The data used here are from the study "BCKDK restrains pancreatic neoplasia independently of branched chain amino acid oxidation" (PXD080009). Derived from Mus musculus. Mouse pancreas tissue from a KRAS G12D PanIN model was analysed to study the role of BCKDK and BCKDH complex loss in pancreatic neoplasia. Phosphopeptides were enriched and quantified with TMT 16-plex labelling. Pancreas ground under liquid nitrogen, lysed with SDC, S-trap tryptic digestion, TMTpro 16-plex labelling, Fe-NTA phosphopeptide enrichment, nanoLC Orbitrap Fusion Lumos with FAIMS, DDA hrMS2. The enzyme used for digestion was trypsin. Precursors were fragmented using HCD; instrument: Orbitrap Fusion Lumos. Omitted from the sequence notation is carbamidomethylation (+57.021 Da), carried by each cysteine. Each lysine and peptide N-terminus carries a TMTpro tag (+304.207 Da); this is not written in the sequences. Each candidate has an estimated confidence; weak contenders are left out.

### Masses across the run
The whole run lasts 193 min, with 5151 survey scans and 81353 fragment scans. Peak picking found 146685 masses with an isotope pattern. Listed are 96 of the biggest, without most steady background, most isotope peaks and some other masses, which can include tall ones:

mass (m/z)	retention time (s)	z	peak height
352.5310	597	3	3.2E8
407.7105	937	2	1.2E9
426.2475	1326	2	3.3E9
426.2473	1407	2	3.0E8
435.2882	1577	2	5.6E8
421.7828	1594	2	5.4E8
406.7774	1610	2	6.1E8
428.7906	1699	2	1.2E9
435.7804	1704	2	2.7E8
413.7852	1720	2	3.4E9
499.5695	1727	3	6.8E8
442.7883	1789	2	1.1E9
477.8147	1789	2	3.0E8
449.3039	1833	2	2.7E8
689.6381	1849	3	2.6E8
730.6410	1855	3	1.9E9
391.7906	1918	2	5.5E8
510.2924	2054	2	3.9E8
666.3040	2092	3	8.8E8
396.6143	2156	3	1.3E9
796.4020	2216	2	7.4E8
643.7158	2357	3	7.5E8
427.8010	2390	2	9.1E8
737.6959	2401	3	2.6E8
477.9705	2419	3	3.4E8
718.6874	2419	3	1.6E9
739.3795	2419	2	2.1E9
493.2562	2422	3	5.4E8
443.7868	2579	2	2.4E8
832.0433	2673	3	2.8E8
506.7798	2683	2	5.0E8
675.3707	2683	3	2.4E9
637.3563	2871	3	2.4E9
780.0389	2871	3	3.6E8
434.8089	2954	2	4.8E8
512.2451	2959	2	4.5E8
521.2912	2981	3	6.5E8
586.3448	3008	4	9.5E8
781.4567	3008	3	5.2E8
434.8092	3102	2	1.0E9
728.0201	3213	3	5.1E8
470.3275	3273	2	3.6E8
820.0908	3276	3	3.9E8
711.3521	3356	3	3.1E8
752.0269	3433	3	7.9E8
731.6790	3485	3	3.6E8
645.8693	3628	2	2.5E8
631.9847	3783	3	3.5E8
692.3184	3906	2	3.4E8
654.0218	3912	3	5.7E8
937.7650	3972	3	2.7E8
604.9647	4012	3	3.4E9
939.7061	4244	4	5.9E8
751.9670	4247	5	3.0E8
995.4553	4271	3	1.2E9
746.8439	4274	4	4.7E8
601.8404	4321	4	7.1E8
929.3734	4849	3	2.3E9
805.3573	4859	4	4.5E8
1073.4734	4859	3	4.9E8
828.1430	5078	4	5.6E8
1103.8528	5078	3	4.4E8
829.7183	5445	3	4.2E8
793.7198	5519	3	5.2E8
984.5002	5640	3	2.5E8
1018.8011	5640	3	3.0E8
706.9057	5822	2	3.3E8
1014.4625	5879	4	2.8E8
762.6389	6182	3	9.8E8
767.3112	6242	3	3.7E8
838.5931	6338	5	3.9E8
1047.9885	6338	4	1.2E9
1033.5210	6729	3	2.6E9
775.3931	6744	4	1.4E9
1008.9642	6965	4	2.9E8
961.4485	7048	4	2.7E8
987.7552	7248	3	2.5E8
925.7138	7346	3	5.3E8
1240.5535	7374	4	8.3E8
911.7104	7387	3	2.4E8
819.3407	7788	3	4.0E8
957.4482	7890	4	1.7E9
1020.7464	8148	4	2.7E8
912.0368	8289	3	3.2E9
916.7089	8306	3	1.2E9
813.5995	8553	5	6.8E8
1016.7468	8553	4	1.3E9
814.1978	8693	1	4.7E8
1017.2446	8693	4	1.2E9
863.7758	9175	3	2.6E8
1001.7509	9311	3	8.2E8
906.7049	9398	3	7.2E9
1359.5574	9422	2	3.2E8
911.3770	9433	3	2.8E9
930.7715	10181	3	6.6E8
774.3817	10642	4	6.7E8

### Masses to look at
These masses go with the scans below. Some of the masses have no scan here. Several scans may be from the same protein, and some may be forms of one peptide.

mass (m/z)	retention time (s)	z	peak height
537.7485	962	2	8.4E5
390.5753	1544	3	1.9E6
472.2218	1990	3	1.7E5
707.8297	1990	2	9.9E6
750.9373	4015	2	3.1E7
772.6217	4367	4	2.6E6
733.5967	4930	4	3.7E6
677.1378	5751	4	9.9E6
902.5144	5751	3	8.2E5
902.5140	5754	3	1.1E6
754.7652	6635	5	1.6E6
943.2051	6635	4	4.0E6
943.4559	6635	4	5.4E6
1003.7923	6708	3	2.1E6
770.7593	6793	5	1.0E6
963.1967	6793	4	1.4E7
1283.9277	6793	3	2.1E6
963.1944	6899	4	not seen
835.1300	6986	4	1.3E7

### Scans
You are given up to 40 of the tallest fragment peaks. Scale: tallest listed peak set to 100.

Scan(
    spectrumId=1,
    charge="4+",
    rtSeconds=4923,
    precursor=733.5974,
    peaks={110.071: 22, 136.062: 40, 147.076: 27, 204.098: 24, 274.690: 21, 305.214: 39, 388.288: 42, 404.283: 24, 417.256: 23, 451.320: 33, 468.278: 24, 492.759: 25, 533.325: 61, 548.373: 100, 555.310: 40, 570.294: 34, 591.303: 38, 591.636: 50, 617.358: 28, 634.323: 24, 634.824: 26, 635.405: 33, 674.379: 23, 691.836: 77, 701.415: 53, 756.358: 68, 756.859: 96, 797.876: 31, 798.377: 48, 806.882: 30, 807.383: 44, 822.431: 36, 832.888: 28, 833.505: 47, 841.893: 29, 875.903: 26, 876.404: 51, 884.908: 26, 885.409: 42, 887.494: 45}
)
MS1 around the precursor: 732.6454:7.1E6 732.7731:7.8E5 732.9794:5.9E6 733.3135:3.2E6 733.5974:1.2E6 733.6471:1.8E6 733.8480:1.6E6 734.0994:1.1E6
Top hit: VEPAWHDQDETSS(ph)VKSDGAGGA
Match confidence: 0.40
Also possible: VEPAWHDQDETS(ph)SVKSDGAGGA - 0.30; VEPAWHDQDETSSVKS(ph)DGAGGA - 0.20; VEPAWHDQDET(ph)SSVKSDGAGGA - 0.10
The site of the modification is ambiguous.
Peak annotations for the first candidate: imm H at 110.071, y(2)+ at 147.076, y(3)+ at 204.098, whole tag at 305.214, b(1)+ at 404.283, b(2)+ at 533.325, b(7)++ at 570.294, b(8)++ at 634.323, b(8)++ isotope at 634.824, b(9)++ at 691.836, b(4)+ at 701.415, b(10)++ at 756.358, b(10)++ isotope at 756.859, b(11)-H2O++ at 797.876, b(11)-H2O++ isotope at 798.377, b(11)++ at 806.882, b(11)++ isotope at 807.383, b(13)-H3PO4++ at 884.908, b(13)-H3PO4++ isotope at 885.409, b(5)+ at 887.494

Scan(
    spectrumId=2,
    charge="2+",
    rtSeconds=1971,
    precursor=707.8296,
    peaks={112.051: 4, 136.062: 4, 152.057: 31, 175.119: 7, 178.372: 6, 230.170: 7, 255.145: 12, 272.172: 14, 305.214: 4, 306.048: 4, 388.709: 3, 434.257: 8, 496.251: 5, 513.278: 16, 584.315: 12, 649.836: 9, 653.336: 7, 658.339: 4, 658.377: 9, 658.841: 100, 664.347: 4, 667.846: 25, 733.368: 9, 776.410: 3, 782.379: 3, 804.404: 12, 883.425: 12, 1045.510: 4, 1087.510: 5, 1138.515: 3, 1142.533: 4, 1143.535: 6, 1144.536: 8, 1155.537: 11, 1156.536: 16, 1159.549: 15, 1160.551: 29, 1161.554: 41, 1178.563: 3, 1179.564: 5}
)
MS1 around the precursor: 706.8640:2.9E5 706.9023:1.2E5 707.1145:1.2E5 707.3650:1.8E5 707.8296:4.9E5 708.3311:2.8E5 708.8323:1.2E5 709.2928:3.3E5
Top hit: ETES(ph)APGSPR
Match confidence: 0.99
Also possible: none found
Peak annotations: y(1)+ at 175.119, y(2)-NH3+ at 255.145, y(2)+ at 272.172, whole tag at 305.214, b(1)+ at 434.257, y(5)-NH3+ at 496.251, y(5)+ at 513.278, y(6)+ at 584.315, y(7)-H3PO4+ at 653.336, precursor-H3PO4++ at 658.841, b(3)+ at 664.347, b(4)-H3PO4+ at 733.368, y(8)-H3PO4+ at 782.379, b(5)-H3PO4+ at 804.404, y(9)-H3PO4+ at 883.425, b(8)-H3PO4+ at 1045.510

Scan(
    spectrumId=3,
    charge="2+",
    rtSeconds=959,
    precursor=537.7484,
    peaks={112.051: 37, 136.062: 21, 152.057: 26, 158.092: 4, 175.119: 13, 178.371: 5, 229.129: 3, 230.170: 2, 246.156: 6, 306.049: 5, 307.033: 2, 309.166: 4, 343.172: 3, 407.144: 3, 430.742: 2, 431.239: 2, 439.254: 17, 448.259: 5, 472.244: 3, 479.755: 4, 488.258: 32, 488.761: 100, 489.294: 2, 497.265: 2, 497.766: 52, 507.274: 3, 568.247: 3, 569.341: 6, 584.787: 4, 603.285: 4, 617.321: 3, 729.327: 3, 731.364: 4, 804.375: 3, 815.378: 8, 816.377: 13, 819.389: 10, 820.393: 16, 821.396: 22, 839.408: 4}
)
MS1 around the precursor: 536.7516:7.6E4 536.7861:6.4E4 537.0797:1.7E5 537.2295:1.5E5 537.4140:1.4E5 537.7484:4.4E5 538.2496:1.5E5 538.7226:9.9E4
Top hit: S(ph)DGAGGAR
Match confidence: 0.99
Also possible: none found
Peak annotations: y(1)-NH3+ at 158.092, y(1)+ at 175.119, y(2)-NH3+ at 229.129, y(2)+ at 246.156, y(4)-NH3+ at 343.172, y(5)+ at 431.239, y(6)+ at 488.258, precursor-H3PO4++ at 488.761, y(7)+ at 603.285, b(4)-H3PO4+ at 617.321, b(6)-H3PO4+ at 731.364

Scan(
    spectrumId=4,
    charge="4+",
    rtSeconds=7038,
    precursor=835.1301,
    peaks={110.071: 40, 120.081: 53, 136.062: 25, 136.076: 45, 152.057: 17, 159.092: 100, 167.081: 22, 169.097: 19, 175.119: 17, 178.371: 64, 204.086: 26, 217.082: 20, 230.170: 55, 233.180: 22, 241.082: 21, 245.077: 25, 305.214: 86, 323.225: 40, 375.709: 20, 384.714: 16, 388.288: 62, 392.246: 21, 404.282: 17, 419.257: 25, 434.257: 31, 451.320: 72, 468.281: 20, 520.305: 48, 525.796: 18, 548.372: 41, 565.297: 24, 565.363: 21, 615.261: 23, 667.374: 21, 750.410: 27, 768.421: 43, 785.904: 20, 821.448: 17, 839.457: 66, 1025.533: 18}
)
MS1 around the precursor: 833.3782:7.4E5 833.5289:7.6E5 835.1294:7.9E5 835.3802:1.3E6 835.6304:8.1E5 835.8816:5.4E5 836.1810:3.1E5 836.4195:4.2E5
Top hit: NTFTAWSEEDS(ph)DYEIDDRDVNK
Match confidence: 0.55
Also possible: NTFTAWS(ph)EEDSDYEIDDRDVNK - 0.40
The site of the modification is ambiguous.
Peak annotations for the first candidate: imm F at 120.081, imm Y at 136.076, imm W at 159.092, internal-SE at 217.082, internal-ED at 245.077, whole tag at 305.214, b(1)+ at 419.257, y(1)+ at 451.320, y(5)++ at 468.281, b(2)+ at 520.305, y(6)++ at 525.796, y(2)+ at 565.363, b(3)+ at 667.374, b(4)-H2O+ at 750.410, b(4)+ at 768.421, y(10)++ at 785.904, b(5)-H2O+ at 821.448, b(5)+ at 839.457, b(6)+ at 1025.533

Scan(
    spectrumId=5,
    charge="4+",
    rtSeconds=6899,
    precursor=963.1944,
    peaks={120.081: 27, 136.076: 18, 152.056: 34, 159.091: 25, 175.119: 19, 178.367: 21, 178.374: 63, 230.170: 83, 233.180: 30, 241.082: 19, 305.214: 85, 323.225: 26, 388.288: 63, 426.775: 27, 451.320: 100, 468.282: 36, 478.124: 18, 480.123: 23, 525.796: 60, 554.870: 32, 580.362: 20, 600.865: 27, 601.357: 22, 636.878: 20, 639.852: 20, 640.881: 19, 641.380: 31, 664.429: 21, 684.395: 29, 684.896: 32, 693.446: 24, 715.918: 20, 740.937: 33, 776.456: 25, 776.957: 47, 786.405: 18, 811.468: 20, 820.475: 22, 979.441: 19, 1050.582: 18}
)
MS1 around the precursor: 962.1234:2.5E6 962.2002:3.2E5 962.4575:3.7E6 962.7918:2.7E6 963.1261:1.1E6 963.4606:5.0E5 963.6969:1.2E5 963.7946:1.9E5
Top hit: KNTFTAWS(ph)EEDS(ph)DYEIDDRDVNK
Match confidence: 0.45
Also possible: KNTFTAWS(ph)EEDSDY(ph)EIDDRDVNK - 0.10; KNTFTAWSEEDS(ph)DY(ph)EIDDRDVNK - 0.10; another sequence or form - 0.35
The site of the modification is ambiguous.
Peak annotations for the first candidate: imm F at 120.081, imm Y at 136.076, imm W at 159.091, whole tag at 305.214, y(1)+ at 451.320, y(5)++ at 468.282, y(6)++ at 525.796, b(5)++ at 600.865, y(8)++ at 639.852, y(3)+ at 664.429, y(6)+ at 1050.582

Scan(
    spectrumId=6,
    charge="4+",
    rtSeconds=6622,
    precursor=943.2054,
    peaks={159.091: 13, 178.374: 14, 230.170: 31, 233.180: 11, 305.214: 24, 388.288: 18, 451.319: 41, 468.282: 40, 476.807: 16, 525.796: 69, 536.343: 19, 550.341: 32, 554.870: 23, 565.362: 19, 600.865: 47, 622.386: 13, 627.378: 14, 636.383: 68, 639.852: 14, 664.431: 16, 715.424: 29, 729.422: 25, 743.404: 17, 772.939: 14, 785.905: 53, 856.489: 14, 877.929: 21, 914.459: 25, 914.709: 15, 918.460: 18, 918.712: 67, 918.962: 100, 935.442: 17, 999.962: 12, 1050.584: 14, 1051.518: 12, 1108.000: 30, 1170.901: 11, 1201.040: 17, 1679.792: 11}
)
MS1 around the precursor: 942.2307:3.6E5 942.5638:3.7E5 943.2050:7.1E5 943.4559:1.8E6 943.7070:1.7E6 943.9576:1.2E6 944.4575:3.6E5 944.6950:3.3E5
Top hit: KNTFTAWSEEDS(ph)DYEIDDRDVNK
Match confidence: 0.99
Also possible: none found
Peak annotations: imm W at 159.091, whole tag at 305.214, y(1)+ at 451.319, y(5)++ at 468.282, b(3)++ at 476.807, y(6)++ at 525.796, b(4)++ at 550.341, y(2)+ at 565.362, b(5)++ at 600.865, b(6)-H2O++ at 627.378, b(6)++ at 636.383, y(8)++ at 639.852, y(3)+ at 664.431, b(7)++ at 729.422, b(8)++ at 772.939, y(10)++ at 785.905, y(12)-H3PO4++ at 877.929, precursor-H3PO4++++ at 918.712, precursor-H3PO4++++ isotope at 918.962, y(13)-H3PO4++ at 935.442, y(14)-H3PO4++ at 999.962, y(6)+ at 1050.584, b(13)-H3PO4++ at 1051.518, y(16)-H3PO4++ at 1108.000, y(17)-H3PO4++ at 1201.040

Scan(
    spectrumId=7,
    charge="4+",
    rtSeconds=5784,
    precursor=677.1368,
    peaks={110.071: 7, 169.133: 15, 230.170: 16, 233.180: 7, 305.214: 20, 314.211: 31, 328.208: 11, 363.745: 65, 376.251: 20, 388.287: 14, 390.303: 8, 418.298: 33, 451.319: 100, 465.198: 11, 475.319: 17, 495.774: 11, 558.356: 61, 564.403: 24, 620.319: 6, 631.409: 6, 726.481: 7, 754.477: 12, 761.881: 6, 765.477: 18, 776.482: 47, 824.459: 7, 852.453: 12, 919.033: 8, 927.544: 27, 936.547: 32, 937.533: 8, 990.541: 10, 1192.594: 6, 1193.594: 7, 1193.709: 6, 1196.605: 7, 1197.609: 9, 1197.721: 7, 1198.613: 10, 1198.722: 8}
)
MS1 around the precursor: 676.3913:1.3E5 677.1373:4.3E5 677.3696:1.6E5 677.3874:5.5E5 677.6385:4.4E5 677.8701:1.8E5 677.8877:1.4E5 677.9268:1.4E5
Top hit: AVT(ph)PVPTKTEEVSNLK
Match confidence: 0.90
Also possible: none found
Peak annotations: whole tag at 305.214, b(1)+ at 376.251, y(1)+ at 451.319, b(2)+ at 475.319, b(3)-H3PO4+ at 558.356, y(2)+ at 564.403, internal-PTK at 631.409, b(5)-H3PO4+ at 754.477, y(4)+ at 765.477, a(5)+ at 824.459, b(5)+ at 852.453, y(11)-NH3++ at 919.033, y(11)++ at 927.544, internal-PTKTEE at 990.541

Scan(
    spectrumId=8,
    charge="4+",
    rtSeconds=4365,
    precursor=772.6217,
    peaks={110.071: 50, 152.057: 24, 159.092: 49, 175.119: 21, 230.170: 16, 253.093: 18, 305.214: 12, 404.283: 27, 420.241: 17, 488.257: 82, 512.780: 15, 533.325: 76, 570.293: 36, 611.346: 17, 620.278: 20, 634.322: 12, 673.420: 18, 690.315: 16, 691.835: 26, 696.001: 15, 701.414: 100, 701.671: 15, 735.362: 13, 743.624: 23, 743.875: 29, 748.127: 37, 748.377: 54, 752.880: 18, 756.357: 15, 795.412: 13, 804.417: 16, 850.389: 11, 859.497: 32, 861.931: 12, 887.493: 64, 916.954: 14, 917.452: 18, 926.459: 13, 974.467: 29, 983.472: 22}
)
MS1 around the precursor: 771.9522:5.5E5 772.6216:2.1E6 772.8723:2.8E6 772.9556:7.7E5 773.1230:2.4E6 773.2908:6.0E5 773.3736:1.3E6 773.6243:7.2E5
Top hit: VEPAWHDQDETSS(ph)VKSDGAGGAR
Match confidence: 0.70
Also possible: VEPAWHDQDETS(ph)SVKSDGAGGAR - 0.15; VEPAWHDQDET(ph)SSVKSDGAGGAR - 0.10
The site of the modification is ambiguous.
Peak annotations for the first candidate: imm H at 110.071, imm W at 159.092, y(1)+ at 175.119, internal-HD at 253.093, whole tag at 305.214, b(1)+ at 404.283, y(6)+ at 488.257, b(6)++ at 512.780, b(2)+ at 533.325, b(7)++ at 570.293, y(10)++ at 611.346, b(8)++ at 634.322, a(4)+ at 673.420, y(8)+ at 690.315, b(9)++ at 691.835, b(4)+ at 701.414, precursor-H3PO4++++ at 748.127, precursor-H3PO4++++ isotope at 748.377, b(10)++ at 756.357, y(14)-H3PO4++ at 804.417, b(12)++ at 850.389, a(5)+ at 859.497, y(15)-H3PO4++ at 861.931, b(5)+ at 887.493, y(17)-H3PO4++ at 983.472

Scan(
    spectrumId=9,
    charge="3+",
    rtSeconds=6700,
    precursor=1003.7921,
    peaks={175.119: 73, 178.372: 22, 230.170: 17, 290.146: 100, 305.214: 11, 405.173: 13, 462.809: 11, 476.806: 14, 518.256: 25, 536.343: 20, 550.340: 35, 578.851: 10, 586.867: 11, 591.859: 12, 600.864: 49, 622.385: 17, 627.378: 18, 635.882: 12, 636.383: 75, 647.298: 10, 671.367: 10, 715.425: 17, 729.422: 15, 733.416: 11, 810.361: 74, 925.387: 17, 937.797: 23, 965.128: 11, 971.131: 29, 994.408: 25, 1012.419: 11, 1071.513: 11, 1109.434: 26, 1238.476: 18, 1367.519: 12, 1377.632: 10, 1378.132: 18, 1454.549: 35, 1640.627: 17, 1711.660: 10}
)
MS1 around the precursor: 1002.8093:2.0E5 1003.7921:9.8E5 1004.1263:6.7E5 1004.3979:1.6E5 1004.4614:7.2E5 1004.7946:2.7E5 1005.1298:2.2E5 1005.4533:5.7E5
Against scan 6, the neutral mass is about 760.44 Da lighter. Shared peaks include scan 6's b(3)++, b(4)++, b(5)++, b(6)++ and b(7)++. Moved by the same mass: scan 6's y(6)+ to 290.146 (y(2)+ here).
Top hit: KNTFTAWSEEDS(ph)DYEIDDR
Match confidence: 0.99
Also possible: none found
Peak annotations: y(1)+ at 175.119, y(2)+ at 290.146, whole tag at 305.214, y(3)+ at 405.173, b(3)++ at 476.806, y(4)+ at 518.256, b(4)++ at 550.340, b(5)-H2O++ at 591.859, b(5)++ at 600.864, b(6)-H2O++ at 627.378, b(6)++ at 636.383, y(5)+ at 647.298, b(7)++ at 729.422, y(6)+ at 810.361, y(7)+ at 925.387, precursor-H3PO4+++ at 971.131, y(8)-H3PO4+ at 994.408, y(9)-H3PO4+ at 1109.434, y(10)-H3PO4+ at 1238.476, y(11)-H3PO4+ at 1367.519, y(12)-H3PO4+ at 1454.549, y(13)-H3PO4+ at 1640.627, y(14)-H3PO4+ at 1711.660

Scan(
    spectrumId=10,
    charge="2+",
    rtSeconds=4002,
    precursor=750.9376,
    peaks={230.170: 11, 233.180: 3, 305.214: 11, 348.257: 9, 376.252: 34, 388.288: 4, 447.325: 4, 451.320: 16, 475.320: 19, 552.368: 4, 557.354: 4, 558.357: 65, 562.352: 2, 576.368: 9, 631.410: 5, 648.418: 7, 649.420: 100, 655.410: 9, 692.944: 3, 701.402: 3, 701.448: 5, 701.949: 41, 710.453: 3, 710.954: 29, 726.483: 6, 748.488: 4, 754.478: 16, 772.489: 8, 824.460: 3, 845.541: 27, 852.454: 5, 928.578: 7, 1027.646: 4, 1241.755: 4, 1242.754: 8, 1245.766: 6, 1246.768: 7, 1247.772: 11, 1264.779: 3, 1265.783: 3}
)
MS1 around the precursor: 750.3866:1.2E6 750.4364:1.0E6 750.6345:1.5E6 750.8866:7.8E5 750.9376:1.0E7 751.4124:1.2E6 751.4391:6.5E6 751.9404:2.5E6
Relative to scan 7, this peptide measures about 1204.66 Da lighter. The peaks in common include that scan's b(1)+, b(2)+, b(5)+ and y(1)+.
Top hit: AVT(ph)PVPTK
Match confidence: 0.99
Also possible: none found
Peak annotations: whole tag at 305.214, a(1)+ at 348.257, b(1)+ at 376.252, a(2)+ at 447.325, y(1)+ at 451.320, b(2)+ at 475.320, y(2)+ at 552.368, b(3)-H3PO4+ at 558.357, y(3)-H2O+ at 631.410, y(3)+ at 649.420, b(4)-H3PO4+ at 655.410, precursor-H3PO4++ at 701.949, y(4)+ at 748.488, b(5)-H3PO4+ at 754.478, a(5)+ at 824.460, y(5)+ at 845.541, b(5)+ at 852.454, y(6)-H3PO4+ at 928.578, y(7)-H3PO4+ at 1027.646

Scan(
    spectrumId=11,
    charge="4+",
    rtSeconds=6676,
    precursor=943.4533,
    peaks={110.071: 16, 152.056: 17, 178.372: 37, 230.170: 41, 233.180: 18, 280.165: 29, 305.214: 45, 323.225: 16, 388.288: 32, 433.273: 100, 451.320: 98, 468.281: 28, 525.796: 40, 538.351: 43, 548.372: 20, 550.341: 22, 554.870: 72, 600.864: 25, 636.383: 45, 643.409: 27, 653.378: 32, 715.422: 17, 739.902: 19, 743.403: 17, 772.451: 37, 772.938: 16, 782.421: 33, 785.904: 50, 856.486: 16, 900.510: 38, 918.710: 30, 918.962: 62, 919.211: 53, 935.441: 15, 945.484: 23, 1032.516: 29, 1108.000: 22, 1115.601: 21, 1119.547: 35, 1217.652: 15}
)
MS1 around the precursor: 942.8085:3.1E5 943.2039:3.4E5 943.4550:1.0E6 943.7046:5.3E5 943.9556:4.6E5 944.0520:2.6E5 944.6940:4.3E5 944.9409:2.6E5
Top hit: KNTFTAWSEEDS(ph)DYEIDDRDVNK with an M+1 precursor
Match confidence: 0.85
Also possible: another sequence or form - 0.15
Peak annotations: whole tag at 305.214, y(1)+ at 451.320, y(5)++ at 468.281, y(6)++ at 525.796, b(4)++ at 550.341, b(5)++ at 600.864, b(6)++ at 636.383, b(8)++ at 772.938, y(10)++ at 785.904, precursor-H3PO4++++ at 918.710, precursor-H3PO4++++ isotope at 918.962, precursor-H3PO4++++ 2nd isotope at 919.211, y(13)-H3PO4++ at 935.441, y(16)-H3PO4++ at 1108.000

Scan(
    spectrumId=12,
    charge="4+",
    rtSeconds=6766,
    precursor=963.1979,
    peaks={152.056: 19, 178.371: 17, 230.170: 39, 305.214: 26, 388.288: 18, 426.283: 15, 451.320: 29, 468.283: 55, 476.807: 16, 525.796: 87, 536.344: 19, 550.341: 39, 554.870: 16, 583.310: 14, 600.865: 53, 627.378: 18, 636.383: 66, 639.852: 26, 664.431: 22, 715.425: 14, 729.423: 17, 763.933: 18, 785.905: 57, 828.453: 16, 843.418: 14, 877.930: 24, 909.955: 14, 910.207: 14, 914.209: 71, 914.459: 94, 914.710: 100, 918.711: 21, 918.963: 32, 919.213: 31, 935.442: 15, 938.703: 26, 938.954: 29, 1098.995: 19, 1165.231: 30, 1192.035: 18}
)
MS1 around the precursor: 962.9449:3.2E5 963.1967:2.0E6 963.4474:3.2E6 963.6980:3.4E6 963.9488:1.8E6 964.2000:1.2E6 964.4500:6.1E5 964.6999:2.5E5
Relative to scan 6, the neutral mass is about 79.97 Da heavier. Recurring here: scan 6's b(6)++, b(7)++, y(1)+, y(3)+, y(5)++, y(6)++, y(8)++ and y(10)++.
Top hit: KNTFTAWS(ph)EEDS(ph)DYEIDDRDVNK
Match confidence: 0.99
Also possible: none found
Peak annotations: whole tag at 305.214, b(2)++ at 426.283, y(1)+ at 451.320, y(5)++ at 468.283, b(3)++ at 476.807, y(6)++ at 525.796, b(4)++ at 550.341, y(7)++ at 583.310, b(5)++ at 600.865, b(6)-H2O++ at 627.378, b(6)++ at 636.383, y(8)++ at 639.852, y(3)+ at 664.431, b(7)++ at 729.423, b(8)-H3PO4++ at 763.933, y(10)++ at 785.905, b(9)-H3PO4++ at 828.453, y(11)++ at 843.418, y(12)-H3PO4++ at 877.930, y(13)-H3PO4++ at 935.442, precursor-H3PO4++++ at 938.703, precursor-H3PO4++++ isotope at 938.954

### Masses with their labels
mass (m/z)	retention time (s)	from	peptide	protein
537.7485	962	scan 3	S(ph)DGAGGAR	Larp1
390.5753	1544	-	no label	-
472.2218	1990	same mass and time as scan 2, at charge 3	ETES(ph)APGSPR	Larp1
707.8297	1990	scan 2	ETES(ph)APGSPR	Larp1
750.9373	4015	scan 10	AVT(ph)PVPTK	Larp1
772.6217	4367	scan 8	VEPAWHDQDETSS(ph)VKSDGAGGAR (site uncertain)	Larp1
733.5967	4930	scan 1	VEPAWHDQDETSS(ph)VKSDGAGGA (site uncertain)	Larp1
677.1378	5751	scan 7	AVT(ph)PVPTKTEEVSNLK	Larp1
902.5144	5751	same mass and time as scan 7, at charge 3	AVT(ph)PVPTKTEEVSNLK	Larp1
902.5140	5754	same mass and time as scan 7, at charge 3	AVT(ph)PVPTKTEEVSNLK	Larp1
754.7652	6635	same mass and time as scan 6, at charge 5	KNTFTAWSEEDS(ph)DYEIDDRDVNK	Larp1
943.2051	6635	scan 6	KNTFTAWSEEDS(ph)DYEIDDRDVNK	Larp1
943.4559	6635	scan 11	KNTFTAWSEEDS(ph)DYEIDDRDVNK with an M+1 precursor	Larp1
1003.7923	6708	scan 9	KNTFTAWSEEDS(ph)DYEIDDR	Larp1
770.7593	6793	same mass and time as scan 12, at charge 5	KNTFTAWS(ph)EEDS(ph)DYEIDDRDVNK	Larp1
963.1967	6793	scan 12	KNTFTAWS(ph)EEDS(ph)DYEIDDRDVNK	Larp1
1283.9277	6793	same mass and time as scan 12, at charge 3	KNTFTAWS(ph)EEDS(ph)DYEIDDRDVNK	Larp1
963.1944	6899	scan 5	KNTFTAWS(ph)EEDS(ph)DYEIDDRDVNK (only a guess)	Larp1, if the peptide is right
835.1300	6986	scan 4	NTFTAWSEEDS(ph)DYEIDDRDVNK (site uncertain)	Larp1

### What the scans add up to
- Scans 1, 2, 3, 4, 6, 7, 8, 9, 10, 11 and 12: 9 peptides of La-related protein 1 (Larp1, Q6ZQ58). These scans cover residues 287-309, 491-516 and 597-619 of its 1072 residues. Scan 5 may belong here too.